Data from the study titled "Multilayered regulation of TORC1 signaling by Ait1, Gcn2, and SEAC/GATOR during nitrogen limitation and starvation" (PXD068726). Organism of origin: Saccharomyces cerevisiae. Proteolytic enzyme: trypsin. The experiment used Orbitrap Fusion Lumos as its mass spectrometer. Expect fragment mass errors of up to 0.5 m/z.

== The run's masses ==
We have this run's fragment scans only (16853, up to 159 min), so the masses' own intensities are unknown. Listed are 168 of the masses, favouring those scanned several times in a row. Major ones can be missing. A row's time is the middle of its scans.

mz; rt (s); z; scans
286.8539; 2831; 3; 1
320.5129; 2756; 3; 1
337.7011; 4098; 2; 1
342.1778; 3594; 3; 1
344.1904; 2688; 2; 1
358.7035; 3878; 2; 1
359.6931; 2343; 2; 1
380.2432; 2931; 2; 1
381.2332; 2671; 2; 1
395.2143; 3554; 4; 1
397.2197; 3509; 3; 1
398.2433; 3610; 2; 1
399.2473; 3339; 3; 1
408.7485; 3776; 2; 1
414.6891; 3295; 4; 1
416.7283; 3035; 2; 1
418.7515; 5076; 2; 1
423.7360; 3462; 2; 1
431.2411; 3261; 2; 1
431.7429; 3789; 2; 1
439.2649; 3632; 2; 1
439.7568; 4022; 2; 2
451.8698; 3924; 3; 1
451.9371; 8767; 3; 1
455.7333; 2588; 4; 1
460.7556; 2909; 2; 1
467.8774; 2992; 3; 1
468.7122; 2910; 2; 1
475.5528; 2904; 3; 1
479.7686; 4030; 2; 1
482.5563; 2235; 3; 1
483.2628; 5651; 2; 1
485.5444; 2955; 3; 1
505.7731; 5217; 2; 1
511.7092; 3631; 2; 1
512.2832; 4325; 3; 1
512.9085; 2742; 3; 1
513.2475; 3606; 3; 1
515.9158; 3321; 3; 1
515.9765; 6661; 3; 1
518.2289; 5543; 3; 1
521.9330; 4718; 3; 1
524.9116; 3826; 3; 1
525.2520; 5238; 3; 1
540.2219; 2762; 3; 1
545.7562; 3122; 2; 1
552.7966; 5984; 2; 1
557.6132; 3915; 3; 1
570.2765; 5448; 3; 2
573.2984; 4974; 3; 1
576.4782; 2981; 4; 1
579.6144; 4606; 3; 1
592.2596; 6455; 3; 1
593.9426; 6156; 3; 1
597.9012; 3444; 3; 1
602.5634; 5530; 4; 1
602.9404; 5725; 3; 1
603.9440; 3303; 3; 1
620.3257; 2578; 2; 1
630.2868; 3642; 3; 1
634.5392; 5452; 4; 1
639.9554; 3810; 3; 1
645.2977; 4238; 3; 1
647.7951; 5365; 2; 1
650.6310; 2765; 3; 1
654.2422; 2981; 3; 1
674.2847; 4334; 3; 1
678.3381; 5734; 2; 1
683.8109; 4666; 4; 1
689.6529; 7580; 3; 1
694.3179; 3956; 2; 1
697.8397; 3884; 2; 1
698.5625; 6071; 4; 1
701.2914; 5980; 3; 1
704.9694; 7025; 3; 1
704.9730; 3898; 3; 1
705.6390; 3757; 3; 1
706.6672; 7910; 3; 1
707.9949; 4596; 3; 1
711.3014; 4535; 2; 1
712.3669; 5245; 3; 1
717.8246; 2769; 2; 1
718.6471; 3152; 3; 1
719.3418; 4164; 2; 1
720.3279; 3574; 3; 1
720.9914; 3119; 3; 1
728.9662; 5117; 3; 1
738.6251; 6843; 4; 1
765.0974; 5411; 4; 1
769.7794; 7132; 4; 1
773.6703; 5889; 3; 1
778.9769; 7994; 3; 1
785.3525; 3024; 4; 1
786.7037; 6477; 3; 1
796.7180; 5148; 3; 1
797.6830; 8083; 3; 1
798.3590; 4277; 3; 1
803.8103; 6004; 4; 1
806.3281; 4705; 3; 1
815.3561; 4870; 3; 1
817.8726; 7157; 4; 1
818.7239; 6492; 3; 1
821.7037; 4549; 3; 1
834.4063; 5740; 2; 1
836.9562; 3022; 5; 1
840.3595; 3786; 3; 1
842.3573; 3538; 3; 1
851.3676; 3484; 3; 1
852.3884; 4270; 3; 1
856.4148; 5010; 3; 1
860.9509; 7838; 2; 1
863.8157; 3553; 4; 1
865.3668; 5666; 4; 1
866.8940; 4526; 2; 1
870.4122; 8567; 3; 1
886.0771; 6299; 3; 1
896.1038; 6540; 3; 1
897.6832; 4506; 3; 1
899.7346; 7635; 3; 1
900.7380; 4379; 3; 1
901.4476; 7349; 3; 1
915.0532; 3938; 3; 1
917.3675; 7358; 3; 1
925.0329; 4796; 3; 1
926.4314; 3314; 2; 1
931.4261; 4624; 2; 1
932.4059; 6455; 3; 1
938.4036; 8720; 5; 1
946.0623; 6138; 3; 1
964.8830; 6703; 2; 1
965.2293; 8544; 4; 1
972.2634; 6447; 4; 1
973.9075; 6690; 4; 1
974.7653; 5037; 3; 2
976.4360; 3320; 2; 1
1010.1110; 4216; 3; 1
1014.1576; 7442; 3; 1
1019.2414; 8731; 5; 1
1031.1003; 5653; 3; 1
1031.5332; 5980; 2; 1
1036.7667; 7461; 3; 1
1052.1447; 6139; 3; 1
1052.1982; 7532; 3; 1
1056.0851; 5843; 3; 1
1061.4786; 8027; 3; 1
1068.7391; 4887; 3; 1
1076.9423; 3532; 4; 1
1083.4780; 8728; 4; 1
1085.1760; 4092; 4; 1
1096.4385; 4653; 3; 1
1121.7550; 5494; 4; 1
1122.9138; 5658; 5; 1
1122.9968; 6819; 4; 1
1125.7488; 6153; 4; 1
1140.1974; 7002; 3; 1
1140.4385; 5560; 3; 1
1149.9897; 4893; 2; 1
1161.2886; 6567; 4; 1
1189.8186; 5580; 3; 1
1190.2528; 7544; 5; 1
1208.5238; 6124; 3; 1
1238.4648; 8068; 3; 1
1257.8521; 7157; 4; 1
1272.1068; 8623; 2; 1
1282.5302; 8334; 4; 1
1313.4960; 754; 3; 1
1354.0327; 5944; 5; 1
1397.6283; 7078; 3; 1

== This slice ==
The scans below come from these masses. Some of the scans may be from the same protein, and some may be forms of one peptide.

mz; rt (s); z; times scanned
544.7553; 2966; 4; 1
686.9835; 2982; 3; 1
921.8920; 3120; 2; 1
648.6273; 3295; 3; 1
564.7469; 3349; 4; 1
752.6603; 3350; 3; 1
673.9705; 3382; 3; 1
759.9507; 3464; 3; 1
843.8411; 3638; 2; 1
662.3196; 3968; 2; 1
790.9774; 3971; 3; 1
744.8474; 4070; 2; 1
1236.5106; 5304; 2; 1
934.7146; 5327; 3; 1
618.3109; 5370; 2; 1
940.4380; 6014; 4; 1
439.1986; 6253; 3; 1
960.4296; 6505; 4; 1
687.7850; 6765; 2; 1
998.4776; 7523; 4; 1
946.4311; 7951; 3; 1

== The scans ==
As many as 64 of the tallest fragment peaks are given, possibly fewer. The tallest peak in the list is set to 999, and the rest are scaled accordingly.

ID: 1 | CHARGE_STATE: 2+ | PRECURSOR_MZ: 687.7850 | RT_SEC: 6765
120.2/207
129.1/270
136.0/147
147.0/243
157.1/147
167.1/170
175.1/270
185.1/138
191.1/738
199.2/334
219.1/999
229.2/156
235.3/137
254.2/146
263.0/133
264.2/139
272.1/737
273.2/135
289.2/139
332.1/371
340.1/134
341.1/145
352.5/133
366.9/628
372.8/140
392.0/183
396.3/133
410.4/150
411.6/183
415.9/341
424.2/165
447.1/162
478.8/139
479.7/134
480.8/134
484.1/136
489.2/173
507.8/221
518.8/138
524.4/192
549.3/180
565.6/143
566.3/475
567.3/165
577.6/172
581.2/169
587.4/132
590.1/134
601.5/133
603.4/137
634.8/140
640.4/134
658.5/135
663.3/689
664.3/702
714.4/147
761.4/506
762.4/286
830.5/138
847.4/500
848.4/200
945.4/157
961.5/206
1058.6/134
Peak labels: {"y1 +R": 175.1, "y2 +P": 272.1, "y5 +PQS[Phospho]": 664.3, "y6 +P": 761.4, "b2 +FA": 219.1, "b4 +LD": 447.1, "y1-H2O": 157.1, "y2-H2O": 254.2, "y3-H3PO4": 341.1, "y5-H3PO4": 566.3, "y6-H3PO4": 663.3, "y7-H3PO4++": 415.9, "y8-H3PO4": 945.4, "a2": 191.1, "y6 13C": 762.4}
Candidate sequences: {"FALDS[Phospho]PPQS[Phospho]PR": "99%"}
From: Transcriptional regulatory protein ASH1 (ASH1, P34233)

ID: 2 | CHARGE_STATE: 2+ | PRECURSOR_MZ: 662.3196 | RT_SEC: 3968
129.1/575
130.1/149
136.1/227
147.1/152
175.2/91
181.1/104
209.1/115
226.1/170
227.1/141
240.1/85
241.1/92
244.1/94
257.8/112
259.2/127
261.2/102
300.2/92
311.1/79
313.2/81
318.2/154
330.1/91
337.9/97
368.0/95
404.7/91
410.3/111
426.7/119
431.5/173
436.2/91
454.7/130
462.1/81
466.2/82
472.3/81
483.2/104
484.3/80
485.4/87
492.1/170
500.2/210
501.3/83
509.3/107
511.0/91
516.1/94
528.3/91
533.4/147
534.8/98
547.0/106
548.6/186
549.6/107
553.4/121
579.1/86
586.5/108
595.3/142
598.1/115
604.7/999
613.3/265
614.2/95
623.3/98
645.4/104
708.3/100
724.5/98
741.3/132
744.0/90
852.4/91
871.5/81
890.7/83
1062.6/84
Peak labels: {"y1 +K": 147.1, "y2 +N": 261.2, "y3 +G": 318.2, "b2 +EP": 227.1, "y1-H2O": 129.1, "y2-NH3": 244.1, "b2-H2O": 209.1, "b5-H2O": 595.3, "b6-H2O": 708.3}
Candidate sequences: {"EPEEKIS[Phospho]IGNK": "99%"}
From: Eisosome protein 1 (EIS1, Q05050)

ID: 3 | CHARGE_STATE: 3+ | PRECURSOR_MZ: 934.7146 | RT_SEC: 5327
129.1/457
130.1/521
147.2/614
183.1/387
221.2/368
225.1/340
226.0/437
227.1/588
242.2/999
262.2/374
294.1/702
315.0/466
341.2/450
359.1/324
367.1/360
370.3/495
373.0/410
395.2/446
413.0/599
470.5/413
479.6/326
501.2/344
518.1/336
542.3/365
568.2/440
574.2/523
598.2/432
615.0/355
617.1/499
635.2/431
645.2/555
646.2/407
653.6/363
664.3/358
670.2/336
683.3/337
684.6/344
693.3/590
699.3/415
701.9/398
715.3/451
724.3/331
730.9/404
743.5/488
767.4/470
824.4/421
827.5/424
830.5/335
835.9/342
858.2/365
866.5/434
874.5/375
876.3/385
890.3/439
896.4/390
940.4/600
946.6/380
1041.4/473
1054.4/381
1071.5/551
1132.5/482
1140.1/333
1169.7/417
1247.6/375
Peak labels: {"y1 +K": 147.2, "y2 +F": 294.1, "y3 +T": 395.2, "y4 +F": 542.3, "y5 +K": 670.2, "y6 +P": 767.4, "y7 +G": 824.4, "y9 +DD": 1054.4, "y10 +D": 1169.7, "b14++": 701.9, "b17++ +DDD": 874.5, "y1-H2O": 129.1, "b12-H3PO4": 1132.5, "b19-H3PO4++": 940.4}
Candidate sequences: {"SRGS[Phospho]FGASNNGDGDDDDDDGPKFTFK at M+1": "65%", "S[Phospho]RGSFGASNNGDGDDDDDDGPKFTFK at M+1": "25%", "SRGSFGAS[Phospho]NNGDGDDDDDDGPKFTFK at M+1": "10%"}
From: DNA repair protein XRS2 (XRS2, P33301)

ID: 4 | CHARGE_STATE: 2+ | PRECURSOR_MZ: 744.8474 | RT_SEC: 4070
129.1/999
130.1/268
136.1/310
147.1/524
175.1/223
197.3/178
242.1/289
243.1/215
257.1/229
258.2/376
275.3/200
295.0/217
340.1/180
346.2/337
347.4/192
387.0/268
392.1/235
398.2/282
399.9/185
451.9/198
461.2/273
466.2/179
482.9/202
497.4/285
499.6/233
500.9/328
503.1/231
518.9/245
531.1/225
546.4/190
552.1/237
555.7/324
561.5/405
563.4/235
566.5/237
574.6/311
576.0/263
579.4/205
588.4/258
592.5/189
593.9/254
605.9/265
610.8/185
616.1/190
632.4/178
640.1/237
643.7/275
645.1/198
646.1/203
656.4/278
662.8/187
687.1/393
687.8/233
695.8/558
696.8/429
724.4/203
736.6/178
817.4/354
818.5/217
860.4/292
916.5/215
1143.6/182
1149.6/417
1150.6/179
Peak labels: {"y1 +K": 147.1, "y3 +AQ": 346.2, "y4 +D": 461.2, "y8": 860.4, "b2 +KI": 242.1, "b4 +S[Phospho]G": 466.2, "b10": 1143.6, "y1-H2O": 129.1, "y2-H2O": 257.1, "y11-H3PO4": 1149.6, "b3-NH3": 392.1, "b6-H3PO4": 588.4, "b8-H3PO4": 817.4, "precursor-H3PO4++": 695.8, "Imm-Y": 136.1, "b8-H3PO4 13C": 818.5, "y11-H3PO4 13C": 1150.6}
Candidate sequences: {"KIS[Phospho]GYGNDLDAQK": "99%"}
From: Eisosome protein 1 (EIS1, Q05050)

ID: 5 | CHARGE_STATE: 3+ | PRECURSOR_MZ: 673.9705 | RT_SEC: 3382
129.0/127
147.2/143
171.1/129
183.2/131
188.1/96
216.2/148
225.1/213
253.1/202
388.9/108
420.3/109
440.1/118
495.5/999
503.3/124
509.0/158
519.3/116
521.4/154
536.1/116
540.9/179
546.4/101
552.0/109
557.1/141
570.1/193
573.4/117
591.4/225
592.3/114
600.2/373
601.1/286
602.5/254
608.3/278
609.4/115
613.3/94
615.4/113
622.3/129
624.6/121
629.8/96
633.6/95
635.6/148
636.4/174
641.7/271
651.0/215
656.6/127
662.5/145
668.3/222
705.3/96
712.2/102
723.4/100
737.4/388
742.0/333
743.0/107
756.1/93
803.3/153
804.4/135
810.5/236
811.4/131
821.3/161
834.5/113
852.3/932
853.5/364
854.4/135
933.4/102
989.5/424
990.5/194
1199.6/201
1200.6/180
Peak labels: {"y4": 420.3, "y5 +T": 521.4, "y6 +S": 608.3, "y7 +E": 737.4, "y8 +D": 852.3, "y9 +H": 989.5, "y9++": 495.5, "y10++ +I": 552.0, "y11 +P": 1199.6, "y11++": 600.2, "y12++ +T": 651.0, "b2 +NT": 216.2, "b7": 821.3, "y5-H2O": 503.3, "y15-H3PO4++": 810.5, "b6-H3PO4": 622.3, "b7-H3PO4": 723.4, "b10-H3PO4++": 536.1, "a2": 188.1, "y11-H2O++ or y6-NH3": 591.4, "y14-H3PO4++ or b13-NH3++": 742.0, "precursor-H3PO4+++": 641.7, "precursor-H2O+++": 668.3, "y6 13C": 609.4, "y8 13C": 853.5, "y9 13C": 990.5, "y11 13C": 1200.6}
Candidate sequences: {"NTSHS[Phospho]ITPIHDESTSASR": "90%", "NTSHSIT[Phospho]PIHDESTSASR": "5%"}
From: Protein SIP5 (SIP5, P40210)

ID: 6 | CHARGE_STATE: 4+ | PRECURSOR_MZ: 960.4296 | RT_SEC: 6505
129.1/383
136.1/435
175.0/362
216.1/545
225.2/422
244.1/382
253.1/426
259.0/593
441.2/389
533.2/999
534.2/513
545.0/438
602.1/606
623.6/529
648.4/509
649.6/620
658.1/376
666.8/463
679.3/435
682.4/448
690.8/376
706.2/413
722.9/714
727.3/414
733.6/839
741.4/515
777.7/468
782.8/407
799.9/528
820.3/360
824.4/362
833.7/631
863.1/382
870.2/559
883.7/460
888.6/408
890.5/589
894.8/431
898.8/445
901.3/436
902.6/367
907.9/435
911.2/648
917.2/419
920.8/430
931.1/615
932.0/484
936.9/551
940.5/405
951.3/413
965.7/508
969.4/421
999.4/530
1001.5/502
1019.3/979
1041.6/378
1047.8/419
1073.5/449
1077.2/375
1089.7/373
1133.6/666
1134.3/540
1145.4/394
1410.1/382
Peak labels: {"y1 +R": 175.0, "y4 +QMV": 533.2, "y5 +D": 648.4, "y7 +LE": 890.5, "y8 +E": 1019.3, "y9 +N": 1133.6, "b2 +NT": 216.1, "b7": 741.4, "b10++ +PIH": 545.0}
Candidate sequences: {"NTSHSITPIHDESTS[Phospho]ASRS[Phospho]PEPTINELEDQMVR": "10%", "NTSHSITPIHDES[Phospho]TSASRS[Phospho]PEPTINELEDQMVR": "10%", "NTSHSITPIHDESTSAS[Phospho]RS[Phospho]PEPTINELEDQMVR": "10%", "NTSHSITPIHDEST[Phospho]SASRS[Phospho]PEPTINELEDQMVR": "10%"}
From: Protein SIP5 (SIP5, P40210), if the peptide is right

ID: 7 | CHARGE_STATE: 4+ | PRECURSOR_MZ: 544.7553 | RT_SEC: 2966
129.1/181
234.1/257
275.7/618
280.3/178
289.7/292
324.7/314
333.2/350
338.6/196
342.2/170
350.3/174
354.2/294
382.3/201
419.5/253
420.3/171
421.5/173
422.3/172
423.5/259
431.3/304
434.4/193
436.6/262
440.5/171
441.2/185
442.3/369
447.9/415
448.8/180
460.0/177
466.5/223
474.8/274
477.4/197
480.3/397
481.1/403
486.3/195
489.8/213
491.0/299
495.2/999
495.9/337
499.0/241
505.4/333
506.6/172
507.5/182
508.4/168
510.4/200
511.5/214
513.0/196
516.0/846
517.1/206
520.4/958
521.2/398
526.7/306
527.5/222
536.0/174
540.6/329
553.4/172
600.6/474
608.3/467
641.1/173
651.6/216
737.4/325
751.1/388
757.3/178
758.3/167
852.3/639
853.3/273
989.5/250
Compared with scan 5, this peptide measures about 156.10 Da heavier. Recurring here: that scan's y6, y7, y8, y9, y9++ and y11++.
Peak labels: {"y3 +ASR": 333.2, "y6 +STS": 608.3, "y7 +E": 737.4, "y8 +D": 852.3, "y9 +H": 989.5, "y9++": 495.2, "y11++ +PI": 600.6, "y14++ +SIT": 751.1, "b5++": 338.6, "b6++ +S": 382.3, "b11+++": 442.3, "b3-H3PO4": 354.2, "b4-H3PO4": 441.2, "b5-H3PO4++": 289.7, "b8-H3PO4++": 440.5, "a1": 129.1, "precursor-H3PO4++++": 520.4, "precursor-H2O++++": 540.6, "y8 13C": 853.3}
Candidate sequences: {"RNT[Phospho]SHSITPIHDESTSASR": "60%", "RNTS[Phospho]HSITPIHDESTSASR": "30%", "RNTSHSIT[Phospho]PIHDESTSASR": "5%"}
From: Protein SIP5 (SIP5, P40210)

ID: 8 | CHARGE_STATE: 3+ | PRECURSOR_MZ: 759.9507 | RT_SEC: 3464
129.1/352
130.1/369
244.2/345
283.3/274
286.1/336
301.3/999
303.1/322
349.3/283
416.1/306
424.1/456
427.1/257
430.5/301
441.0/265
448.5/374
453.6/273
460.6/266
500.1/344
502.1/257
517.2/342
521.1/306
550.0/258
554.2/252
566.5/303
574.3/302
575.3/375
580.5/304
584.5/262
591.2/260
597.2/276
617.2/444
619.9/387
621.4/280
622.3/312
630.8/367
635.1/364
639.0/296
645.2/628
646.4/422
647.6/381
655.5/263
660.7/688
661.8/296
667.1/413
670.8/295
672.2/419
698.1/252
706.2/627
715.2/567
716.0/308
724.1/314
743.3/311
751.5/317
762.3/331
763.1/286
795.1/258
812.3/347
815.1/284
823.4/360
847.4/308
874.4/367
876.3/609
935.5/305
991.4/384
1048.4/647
Peak labels: {"y6": 646.4, "y8 +DD": 876.3, "y9 +D": 991.4, "y10 +G": 1048.4, "b17++": 874.4, "b6-H3PO4": 574.3, "y2 or b2": 244.2, "b3-H2O or y3-H2O": 283.3, "y3 or b3": 301.3}
Candidate sequences: {"SRGS[Phospho]FGASNNGDGDDDDDDGPK": "60%", "S[Phospho]RGSFGASNNGDGDDDDDDGPK": "35%"}
From: DNA repair protein XRS2 (XRS2, P33301)

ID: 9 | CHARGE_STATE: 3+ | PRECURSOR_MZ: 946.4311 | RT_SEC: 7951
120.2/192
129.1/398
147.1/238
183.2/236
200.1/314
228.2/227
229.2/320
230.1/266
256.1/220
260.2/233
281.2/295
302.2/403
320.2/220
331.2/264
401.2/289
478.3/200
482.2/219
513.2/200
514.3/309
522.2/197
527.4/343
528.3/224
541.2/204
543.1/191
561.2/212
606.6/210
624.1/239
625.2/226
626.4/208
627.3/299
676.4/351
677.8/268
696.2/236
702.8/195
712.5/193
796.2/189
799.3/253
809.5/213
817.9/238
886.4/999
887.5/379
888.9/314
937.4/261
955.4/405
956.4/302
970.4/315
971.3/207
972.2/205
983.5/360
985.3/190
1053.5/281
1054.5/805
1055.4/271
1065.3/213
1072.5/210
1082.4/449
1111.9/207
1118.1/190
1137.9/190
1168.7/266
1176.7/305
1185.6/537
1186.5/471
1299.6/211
Peak labels: {"y1 +K": 147.1, "y2 +L": 260.2, "y3 +A": 331.2, "y5 +DD": 561.2, "y5++": 281.2, "y6 +D": 676.4, "y8 +PL": 886.4, "y9 +S[Phospho]": 1053.5, "b2 +LD": 229.2, "b8": 970.4, "b10 +TN": 1185.6, "y1-H2O": 129.1, "y9-H3PO4++": 478.3, "b19-H2O++": 1072.5, "b9-NH3 or y10-H3PO4": 1054.5, "Imm-F": 120.2, "y8 13C": 887.5, "b8 13C": 971.3, "b10 13C": 1186.5}
Candidate sequences: {"LDIFHDNDTNLNDGTVS[Phospho]PLDDDALK": "95%"}
From: Conserved oligomeric Golgi complex subunit 1 (COG1, P53079)

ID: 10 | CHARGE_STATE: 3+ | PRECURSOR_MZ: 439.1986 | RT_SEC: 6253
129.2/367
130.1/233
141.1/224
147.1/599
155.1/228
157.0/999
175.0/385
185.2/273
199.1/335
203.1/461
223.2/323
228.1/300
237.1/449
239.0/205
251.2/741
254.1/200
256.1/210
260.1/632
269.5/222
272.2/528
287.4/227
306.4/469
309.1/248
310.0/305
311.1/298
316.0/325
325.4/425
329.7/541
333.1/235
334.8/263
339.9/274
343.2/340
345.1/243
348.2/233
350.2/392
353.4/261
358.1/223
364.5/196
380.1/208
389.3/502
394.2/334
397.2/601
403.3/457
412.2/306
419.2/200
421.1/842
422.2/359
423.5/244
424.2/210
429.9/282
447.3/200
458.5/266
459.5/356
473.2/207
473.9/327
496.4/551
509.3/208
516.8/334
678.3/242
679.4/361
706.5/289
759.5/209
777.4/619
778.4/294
Peak labels: {"y1 +K": 147.1, "y2 +L": 260.1, "y3 +H": 397.2, "y4 +V": 496.4, "y8++": 473.9, "y6-H3PO4": 678.3, "y6-H3PO4++": 339.9, "b2-H3PO4": 185.2}
Candidate sequences: {"S[Phospho]DSAVS[Phospho]IVHLK": "60%", "SDS[Phospho]AVS[Phospho]IVHLK": "35%"}
From: Glycerol-3-phosphate dehydrogenase [NAD(+)] 2, mitochondrial (GPD2, P41911)

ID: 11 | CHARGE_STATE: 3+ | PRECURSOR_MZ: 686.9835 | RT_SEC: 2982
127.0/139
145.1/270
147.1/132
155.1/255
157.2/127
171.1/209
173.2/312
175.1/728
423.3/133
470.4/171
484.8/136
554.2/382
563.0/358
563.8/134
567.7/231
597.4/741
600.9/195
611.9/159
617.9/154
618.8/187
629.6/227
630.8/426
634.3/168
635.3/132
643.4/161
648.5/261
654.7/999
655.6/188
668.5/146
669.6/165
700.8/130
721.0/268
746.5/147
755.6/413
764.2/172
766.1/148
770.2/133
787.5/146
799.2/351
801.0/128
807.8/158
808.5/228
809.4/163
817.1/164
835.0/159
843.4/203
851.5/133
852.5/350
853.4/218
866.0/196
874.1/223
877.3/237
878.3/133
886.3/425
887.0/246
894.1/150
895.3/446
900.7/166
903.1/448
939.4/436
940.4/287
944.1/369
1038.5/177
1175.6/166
Peak labels: {"y1 +R": 175.1, "y2++ +N": 145.1, "y7": 852.5, "y8 +S": 939.4, "y8++": 470.4, "y9 +V": 1038.5, "y10 +H": 1175.6, "b2 +VG": 157.2, "b17++": 886.3, "y7 13C": 853.4, "y8 13C": 940.4}
Candidate sequences: {"VGPTSGQ[Deamidated]QQHVSGNNDYNR": "30%", "VGPTSGQQ[Deamidated]QHVSGNNDYNR": "30%", "VGPTSGQQQ[Deamidated]HVSGNNDYNR": "30%"}
From: Protein NAM8 (NAM8, Q00539)

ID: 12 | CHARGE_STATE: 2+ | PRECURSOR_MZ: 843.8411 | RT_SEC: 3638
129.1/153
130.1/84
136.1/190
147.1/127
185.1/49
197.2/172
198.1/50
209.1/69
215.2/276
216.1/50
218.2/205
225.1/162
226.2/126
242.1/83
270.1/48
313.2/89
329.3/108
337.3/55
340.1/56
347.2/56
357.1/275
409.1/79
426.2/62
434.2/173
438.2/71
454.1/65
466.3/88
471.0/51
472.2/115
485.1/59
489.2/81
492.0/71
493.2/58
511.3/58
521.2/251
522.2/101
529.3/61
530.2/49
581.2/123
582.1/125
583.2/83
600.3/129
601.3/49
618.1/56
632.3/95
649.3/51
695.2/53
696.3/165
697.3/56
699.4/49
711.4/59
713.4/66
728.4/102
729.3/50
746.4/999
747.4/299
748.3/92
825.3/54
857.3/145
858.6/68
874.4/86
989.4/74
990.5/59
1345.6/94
Peak labels: {"y1 +K": 147.1, "y2 +A": 218.2, "y3 +E": 347.2, "y4 +S": 434.2, "y5 +S": 521.2, "y6 +Q": 649.3, "y7 +P": 746.4, "y8 +Q": 874.4, "y9 +D": 989.4, "y11++ +GD": 581.2, "b5": 582.1, "y1-H2O": 129.1, "y6-NH3": 632.3, "y7-H2O": 728.4, "y8-NH3": 857.3, "y13-H3PO4": 1345.6, "b2-H2O": 225.1, "b3-H2O": 340.1, "a2": 215.2, "y5 13C": 522.2, "y7 13C": 747.4, "y9 13C": 990.5}
Candidate sequences: {"ELDS[Phospho]GDDQPQSSEAK at M+1": "99%"}
From: Pre-mRNA-splicing helicase BRR2 (BRR2, P32639)

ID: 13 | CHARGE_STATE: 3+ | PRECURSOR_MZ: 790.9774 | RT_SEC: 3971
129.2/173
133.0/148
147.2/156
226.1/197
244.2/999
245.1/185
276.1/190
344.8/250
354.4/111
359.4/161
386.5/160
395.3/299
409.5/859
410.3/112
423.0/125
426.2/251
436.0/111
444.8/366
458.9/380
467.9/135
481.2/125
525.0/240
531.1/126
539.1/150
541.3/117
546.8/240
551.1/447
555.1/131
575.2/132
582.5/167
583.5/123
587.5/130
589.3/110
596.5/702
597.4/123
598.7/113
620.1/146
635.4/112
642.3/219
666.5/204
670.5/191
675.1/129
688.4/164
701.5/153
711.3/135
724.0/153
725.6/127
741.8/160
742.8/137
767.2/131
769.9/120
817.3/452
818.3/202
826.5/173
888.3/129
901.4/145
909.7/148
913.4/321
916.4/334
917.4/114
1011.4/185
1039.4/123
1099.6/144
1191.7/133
Peak labels: {"y1 +K": 147.2, "y2 +P": 244.2, "y9++": 555.1, "b5": 551.1, "b5++": 276.1, "b6 +H": 688.4, "b6++": 344.8, "b7 +E": 817.3, "b7++": 409.5, "b8 +V": 916.4, "b8++": 458.9, "b10++ +C[Carbamidomethyl]D": 596.5, "b12++ +AS": 675.1, "y2-H2O": 226.1, "y4-H3PO4": 426.2, "y5-H3PO4": 541.3, "y6-H3PO4": 642.3, "y9-H3PO4": 1011.4, "b14-H3PO4++": 767.2, "a2 or y1-H2O": 129.2, "b7 13C": 818.3, "b8 13C": 917.4}
Candidate sequences: {"VGQHEHEVC[Carbamidomethyl]DASDS[Phospho]TDS[Phospho]IPK": "55%", "VGQHEHEVC[Carbamidomethyl]DAS[Phospho]DSTDS[Phospho]IPK": "35%"}
From: Trafficking protein particle complex III-specific subunit 85 (TRS85, P46944)

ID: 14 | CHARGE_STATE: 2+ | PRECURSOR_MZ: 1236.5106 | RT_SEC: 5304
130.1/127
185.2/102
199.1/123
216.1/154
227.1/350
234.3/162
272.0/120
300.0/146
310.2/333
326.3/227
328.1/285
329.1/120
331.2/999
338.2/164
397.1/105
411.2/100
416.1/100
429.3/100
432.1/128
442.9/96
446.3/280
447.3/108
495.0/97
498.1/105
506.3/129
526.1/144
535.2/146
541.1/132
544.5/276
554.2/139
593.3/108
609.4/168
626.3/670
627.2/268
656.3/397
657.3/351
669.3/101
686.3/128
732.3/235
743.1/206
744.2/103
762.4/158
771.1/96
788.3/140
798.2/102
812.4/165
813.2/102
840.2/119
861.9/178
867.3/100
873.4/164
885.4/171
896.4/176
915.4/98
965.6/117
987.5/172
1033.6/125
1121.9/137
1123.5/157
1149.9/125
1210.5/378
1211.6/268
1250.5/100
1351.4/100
Peak labels: {"y2 +SK": 234.3, "y3 +P": 331.2, "y4 +D": 446.3, "y6 +PI": 656.3, "y9 +DES": 987.5, "y1-NH3": 130.1, "y2-H2O": 216.1, "y4-NH3": 429.3, "b3-H3PO4": 272.0, "b5-H3PO4": 498.1, "b7-H3PO4": 686.3, "a6": 669.3, "a8": 885.4, "y4 13C": 447.3}
Candidate sequences: {"TST[Phospho]PETSEPESEEDESPIDPSK at M+1": "30%", "T[Phospho]STPETSEPESEEDESPIDPSK at M+1": "15%", "TSTPETS[Phospho]EPESEEDESPIDPSK at M+1": "15%", "TS[Phospho]TPETSEPESEEDESPIDPSK at M+1": "10%"}
From: Uncharacterized protein YGR130C (YGR130C, P53278), if the peptide is right

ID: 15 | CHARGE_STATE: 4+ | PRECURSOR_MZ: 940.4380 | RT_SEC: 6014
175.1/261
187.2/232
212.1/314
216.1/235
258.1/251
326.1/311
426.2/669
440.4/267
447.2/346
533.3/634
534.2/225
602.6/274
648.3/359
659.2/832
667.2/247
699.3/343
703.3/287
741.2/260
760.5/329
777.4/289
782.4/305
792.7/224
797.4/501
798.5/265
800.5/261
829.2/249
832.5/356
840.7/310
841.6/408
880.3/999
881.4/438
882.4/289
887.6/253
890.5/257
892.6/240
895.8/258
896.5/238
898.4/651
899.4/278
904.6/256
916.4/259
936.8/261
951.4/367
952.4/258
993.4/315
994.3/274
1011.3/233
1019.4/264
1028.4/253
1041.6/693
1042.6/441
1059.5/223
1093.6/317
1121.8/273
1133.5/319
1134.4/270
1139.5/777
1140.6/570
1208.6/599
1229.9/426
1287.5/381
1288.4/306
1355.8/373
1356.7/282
Peak labels: {"y1 +R": 175.1, "y4 +QMV": 533.3, "y5 +D": 648.3, "y6 +E": 777.4, "y7 +L": 890.5, "y8 +E": 1019.4, "y9 +N": 1133.5, "y24+++": 936.8, "b2 +NT": 216.1, "b4 +SH": 440.4, "b7 +SIT": 741.2, "b9 +PI": 951.4, "b11++ +HD": 602.6, "b12++ +E": 667.2, "b20++": 1093.6, "y20-H3PO4++": 1121.8, "y24-H3PO4++": 1355.8, "precursor-H3PO4++++": 916.4, "y4 13C": 534.2, "b9 13C": 952.4, "y9 13C": 1134.4}
Candidate sequences: {"NTSHSITPIHDESTSASRS[Phospho]PEPTINELEDQMVR": "30%", "NTSHSITPIHDEST[Phospho]SASRSPEPTINELEDQMVR": "15%", "NTSHSITPIHDES[Phospho]TSASRSPEPTINELEDQMVR": "15%", "NTSHSITPIHDESTSAS[Phospho]RSPEPTINELEDQMVR": "15%"}
From: Protein SIP5 (SIP5, P40210), if the peptide is right

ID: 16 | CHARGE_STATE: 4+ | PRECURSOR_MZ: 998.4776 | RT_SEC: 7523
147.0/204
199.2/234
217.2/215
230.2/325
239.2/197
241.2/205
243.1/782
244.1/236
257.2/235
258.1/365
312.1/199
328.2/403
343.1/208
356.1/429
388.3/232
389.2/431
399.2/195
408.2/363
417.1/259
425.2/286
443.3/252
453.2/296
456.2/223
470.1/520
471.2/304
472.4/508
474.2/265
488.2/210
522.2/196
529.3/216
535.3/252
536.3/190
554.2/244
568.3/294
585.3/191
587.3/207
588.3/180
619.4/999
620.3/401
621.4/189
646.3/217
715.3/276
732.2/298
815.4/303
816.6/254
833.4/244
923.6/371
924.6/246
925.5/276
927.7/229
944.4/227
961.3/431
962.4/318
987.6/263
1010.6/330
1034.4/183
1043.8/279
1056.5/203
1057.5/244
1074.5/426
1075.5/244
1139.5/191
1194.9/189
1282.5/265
Peak labels: {"y1 +K": 147.0, "y3 +LQ": 388.3, "y4 +F": 535.3, "y7 +PYQ": 923.6, "y8 +S": 1010.6, "y9 +E": 1139.5, "y16++": 987.6, "b2 +QE": 258.1, "b4 +DD": 488.2, "b5 +P": 585.3, "b6 +F": 732.2, "b7 +T": 833.4, "b8 +Q": 961.3, "b9 +L": 1074.5, "y2-H2O": 257.2, "y5-NH3": 646.3, "b3-NH3": 356.1, "b5-NH3": 568.3, "b7-H2O": 815.4, "b8-NH3": 944.4, "b9-H2O": 1056.5, "a2": 230.2, "b6-NH3 or b12++": 715.3, "b9-NH3 or b19-H2O++": 1057.5, "y20++ or b21++": 1194.9, "y7 13C": 924.6, "b8 13C": 962.4, "b9 13C": 1075.5}
Candidate sequences: {"QEDDPFTQLINQSSANTQNQQAHQQESPYQFLQK": "90%"}
From: Uncharacterized protein YGR130C (YGR130C, P53278)

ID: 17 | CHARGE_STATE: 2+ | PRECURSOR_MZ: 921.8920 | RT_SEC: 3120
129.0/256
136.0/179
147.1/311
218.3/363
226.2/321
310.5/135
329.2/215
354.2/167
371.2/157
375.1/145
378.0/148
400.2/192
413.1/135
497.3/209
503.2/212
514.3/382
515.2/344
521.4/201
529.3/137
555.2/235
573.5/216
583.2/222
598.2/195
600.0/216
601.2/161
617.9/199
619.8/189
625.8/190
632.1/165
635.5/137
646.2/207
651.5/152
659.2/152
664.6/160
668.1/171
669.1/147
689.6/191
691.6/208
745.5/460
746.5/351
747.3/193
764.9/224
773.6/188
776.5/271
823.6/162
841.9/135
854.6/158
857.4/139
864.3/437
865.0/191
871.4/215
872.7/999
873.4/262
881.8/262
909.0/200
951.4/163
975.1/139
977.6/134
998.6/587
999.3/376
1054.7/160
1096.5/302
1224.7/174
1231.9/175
Peak labels: {"y1 +K": 147.1, "y2 +A": 218.3, "y5 +SSE": 521.4, "y7 +PQ": 746.5, "b4": 514.3, "b9": 1096.5, "y3-H2O": 329.2, "b4-NH3": 497.3, "b8-NH3": 951.4, "b9-H3PO4": 998.6, "a3": 371.2, "precursor-H3PO4++": 872.7, "y7 13C": 747.3}
Candidate sequences: {"RELDS[Phospho]GDDQPQSSEAK at M+1": "85%"}
From: Pre-mRNA-splicing helicase BRR2 (BRR2, P32639)

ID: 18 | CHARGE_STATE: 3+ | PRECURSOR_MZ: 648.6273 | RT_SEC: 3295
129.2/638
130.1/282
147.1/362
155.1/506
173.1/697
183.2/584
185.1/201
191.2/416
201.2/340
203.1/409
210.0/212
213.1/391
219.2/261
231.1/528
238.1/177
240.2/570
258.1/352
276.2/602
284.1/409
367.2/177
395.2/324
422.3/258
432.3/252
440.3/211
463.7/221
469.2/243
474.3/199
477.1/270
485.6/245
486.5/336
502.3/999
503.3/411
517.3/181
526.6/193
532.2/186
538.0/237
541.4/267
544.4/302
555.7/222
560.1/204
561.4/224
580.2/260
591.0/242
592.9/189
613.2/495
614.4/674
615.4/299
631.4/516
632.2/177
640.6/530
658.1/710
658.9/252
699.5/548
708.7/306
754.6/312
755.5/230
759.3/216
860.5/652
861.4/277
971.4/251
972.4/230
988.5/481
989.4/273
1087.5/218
Peak labels: {"y1 +K": 147.1, "y2 +E": 276.2, "y3++ +E": 203.1, "y4 +P": 502.3, "y5 +E": 631.4, "y7 +TK": 860.5, "y8 +Q": 988.5, "y10++ +AV": 580.2, "b2 +EA": 201.2, "b5 +TET": 532.2, "y1-H2O": 129.2, "y11-H3PO4++": 614.4, "b3-H2O": 284.1, "a2": 173.1, "y9++ or b11-H3PO4++": 544.4, "y6 or b8-H3PO4": 759.3, "y9 or b11-H3PO4": 1087.5, "y4 13C": 503.3, "y5 13C": 632.2, "y7 13C": 861.4, "y8 13C": 989.4}
Candidate sequences: {"EATETSS[Phospho]AVQTKEPEEK": "60%", "EATETS[Phospho]SAVQTKEPEEK": "30%"}
From: Eisosome protein 1 (EIS1, Q05050)

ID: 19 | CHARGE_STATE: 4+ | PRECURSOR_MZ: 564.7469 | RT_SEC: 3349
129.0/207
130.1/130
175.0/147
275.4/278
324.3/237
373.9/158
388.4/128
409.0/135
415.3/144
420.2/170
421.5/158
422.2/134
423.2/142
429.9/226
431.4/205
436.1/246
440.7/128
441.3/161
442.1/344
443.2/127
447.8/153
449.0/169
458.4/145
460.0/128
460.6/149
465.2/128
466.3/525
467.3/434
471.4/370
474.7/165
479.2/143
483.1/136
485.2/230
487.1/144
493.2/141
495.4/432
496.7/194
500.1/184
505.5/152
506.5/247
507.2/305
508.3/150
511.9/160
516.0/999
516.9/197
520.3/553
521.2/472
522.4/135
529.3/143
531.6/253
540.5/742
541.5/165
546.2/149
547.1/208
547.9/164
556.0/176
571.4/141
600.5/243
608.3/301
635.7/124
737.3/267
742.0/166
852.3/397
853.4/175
Peak labels: {"y1 +R": 175.0, "y4 +SAS": 420.2, "y6 +ST": 608.3, "y7 +E": 737.3, "y8 +D": 852.3, "y9++ +H": 495.4, "y11++ +PI": 600.5, "b6++": 422.2, "b12+++": 507.2, "b7-H3PO4++": 429.9, "a1": 129.0, "precursor-H3PO4++++": 540.5, "y8 13C": 853.4}
Candidate sequences: {"RNTS[Phospho]HS[Phospho]ITPIHDESTSASR": "35%", "RNT[Phospho]SHS[Phospho]ITPIHDESTSASR": "25%", "RNTSHS[Phospho]IT[Phospho]PIHDESTSASR": "15%", "RNTS[Phospho]HSIT[Phospho]PIHDESTSASR": "15%"}
From: Protein SIP5 (SIP5, P40210)

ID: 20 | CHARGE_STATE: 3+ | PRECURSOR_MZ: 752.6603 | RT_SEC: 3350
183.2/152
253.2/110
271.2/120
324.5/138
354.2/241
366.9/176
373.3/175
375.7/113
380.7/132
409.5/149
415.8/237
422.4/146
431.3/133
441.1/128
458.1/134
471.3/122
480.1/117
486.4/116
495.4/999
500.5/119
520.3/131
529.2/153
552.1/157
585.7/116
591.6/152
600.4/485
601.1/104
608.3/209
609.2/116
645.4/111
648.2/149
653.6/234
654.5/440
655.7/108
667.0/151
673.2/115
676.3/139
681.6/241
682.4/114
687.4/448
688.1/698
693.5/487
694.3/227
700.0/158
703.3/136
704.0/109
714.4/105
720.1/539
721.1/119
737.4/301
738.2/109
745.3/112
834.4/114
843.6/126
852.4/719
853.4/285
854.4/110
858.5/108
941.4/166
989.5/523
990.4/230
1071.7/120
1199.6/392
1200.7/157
Relative to scan 5, this peptide measures about 236.07 Da heavier. Shared peaks include that scan's y6, y7, y8, y9, y9++, y10++, y11 and y11++.
Peak labels: {"y6": 608.3, "y7 +E": 737.4, "y8 +D": 852.4, "y9 +H": 989.5, "y9++": 495.4, "y10++ +I": 552.1, "y11 +P": 1199.6, "y11++": 600.4, "b2 +RN": 271.2, "b5 +T[Phospho]SH": 676.3, "b6++ +S[Phospho]": 422.4, "y8-H2O": 834.4, "y9-H2O++": 486.4, "b2-H2O": 253.2, "b3-H3PO4": 354.2, "b6-H3PO4": 745.3, "b6-H3PO4++": 373.3, "b8++ or b9-H3PO4++": 529.2, "precursor-H3PO4+++": 720.1, "y7 13C": 738.2, "y8 13C": 853.4, "y9 13C": 990.4, "y11 13C": 1200.7}
Candidate sequences: {"RNT[Phospho]SHS[Phospho]ITPIHDESTSASR": "55%", "RNTS[Phospho]HS[Phospho]ITPIHDESTSASR": "35%"}
From: Protein SIP5 (SIP5, P40210)

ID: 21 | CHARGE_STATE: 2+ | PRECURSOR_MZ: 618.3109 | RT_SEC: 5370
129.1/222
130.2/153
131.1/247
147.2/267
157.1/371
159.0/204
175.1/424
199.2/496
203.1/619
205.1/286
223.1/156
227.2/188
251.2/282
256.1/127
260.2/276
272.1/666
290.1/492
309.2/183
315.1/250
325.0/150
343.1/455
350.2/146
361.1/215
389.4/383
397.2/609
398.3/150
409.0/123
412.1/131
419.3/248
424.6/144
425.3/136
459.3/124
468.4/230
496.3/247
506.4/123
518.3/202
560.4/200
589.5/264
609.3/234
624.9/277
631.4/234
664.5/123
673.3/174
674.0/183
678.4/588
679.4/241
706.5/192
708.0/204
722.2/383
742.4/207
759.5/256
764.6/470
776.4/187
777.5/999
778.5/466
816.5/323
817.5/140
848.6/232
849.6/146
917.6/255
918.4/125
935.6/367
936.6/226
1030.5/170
Peak labels: {"y1 +K": 147.2, "y2 +L": 260.2, "y3 +H": 397.2, "y4 +V": 496.3, "y6 +S[Phospho]I": 776.4, "b2 +SD": 203.1, "b3 +S": 290.1, "b4 +A": 361.1, "y1-H2O": 129.1, "y6-H3PO4": 678.4, "y7-H3PO4": 777.5, "y8-H3PO4": 848.6, "y9-H3PO4": 935.6, "y9-H3PO4++": 468.4, "b3-H2O": 272.1, "b4-H2O": 343.1, "a2": 175.1, "y3 13C": 398.3, "y6-H3PO4 13C": 679.4, "y7-H3PO4 13C": 778.5, "y8-H3PO4 13C": 849.6, "y9-H3PO4 13C": 936.6}
Candidate sequences: {"SDSAVS[Phospho]IVHLK": "99%"}
From: Glycerol-3-phosphate dehydrogenase [NAD(+)] 2, mitochondrial (GPD2, P41911)

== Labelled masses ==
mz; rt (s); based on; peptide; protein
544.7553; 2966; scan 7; RNT[Phospho]SHSITPIHDESTSASR (site uncertain); SIP5
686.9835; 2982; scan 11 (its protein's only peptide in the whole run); VGPTSGQ[Deamidated]QQHVSGNNDYNR (site uncertain); NAM8 (rests on one peptide)
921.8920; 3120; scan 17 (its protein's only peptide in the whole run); RELDS[Phospho]GDDQPQSSEAK at M+1; BRR2 (rests on one peptide)
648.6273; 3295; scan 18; EATETSS[Phospho]AVQTKEPEEK (site uncertain); EIS1
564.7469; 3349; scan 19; RNTS[Phospho]HS[Phospho]ITPIHDESTSASR (site uncertain); SIP5
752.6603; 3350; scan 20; RNT[Phospho]SHS[Phospho]ITPIHDESTSASR (site uncertain); SIP5
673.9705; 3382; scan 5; NTSHS[Phospho]ITPIHDESTSASR (site uncertain); SIP5
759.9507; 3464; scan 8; SRGS[Phospho]FGASNNGDGDDDDDDGPK (site uncertain); XRS2
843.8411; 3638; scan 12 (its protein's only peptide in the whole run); ELDS[Phospho]GDDQPQSSEAK at M+1; BRR2 (rests on one peptide)
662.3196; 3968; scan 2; EPEEKIS[Phospho]IGNK; EIS1
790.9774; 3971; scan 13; VGQHEHEVC[Carbamidomethyl]DASDS[Phospho]TDS[Phospho]IPK (site uncertain); TRS85
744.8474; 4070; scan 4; KIS[Phospho]GYGNDLDAQK; EIS1
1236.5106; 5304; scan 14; TST[Phospho]PETSEPESEEDESPIDPSK at M+1 (only a guess); YGR130C, if the peptide is right
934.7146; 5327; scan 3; SRGS[Phospho]FGASNNGDGDDDDDDGPKFTFK at M+1 (site uncertain); XRS2
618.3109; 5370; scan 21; SDSAVS[Phospho]IVHLK; GPD2
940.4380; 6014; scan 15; NTSHSITPIHDESTSASRS[Phospho]PEPTINELEDQMVR (only a guess); SIP5, if the peptide is right
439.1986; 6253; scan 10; S[Phospho]DSAVS[Phospho]IVHLK (site uncertain); GPD2
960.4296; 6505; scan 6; NTSHSITPIHDESTS[Phospho]ASRS[Phospho]PEPTINELEDQMVR (only a guess); SIP5, if the peptide is right
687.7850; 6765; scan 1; FALDS[Phospho]PPQS[Phospho]PR; ASH1
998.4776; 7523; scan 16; QEDDPFTQLINQSSANTQNQQAHQQESPYQFLQK; YGR130C
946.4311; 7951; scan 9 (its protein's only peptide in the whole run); LDIFHDNDTNLNDGTVS[Phospho]PLDDDALK; COG1 (rests on one peptide)

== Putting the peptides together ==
- Scans 2, 4 and 18: 3 peptides of Eisosome protein 1 (EIS1, Q05050). These scans cover residues 582-594 and 757-779 of its 843 residues.
- Scans 3 and 8: 2 peptides of DNA repair protein XRS2 (XRS2, P33301). These scans cover residues 825-850 of its 854 residues.
- Scans 5, 7, 19 and 20: 2 peptides of Protein SIP5 (SIP5, P40210). These scans cover residues 431-449 of its 489 residues. Scans 6 and 15 may belong here too.
- Scans 12 and 17: 2 peptides of Pre-mRNA-splicing helicase BRR2 (BRR2, P32639). These scans cover residues 399-414 of its 2163 residues.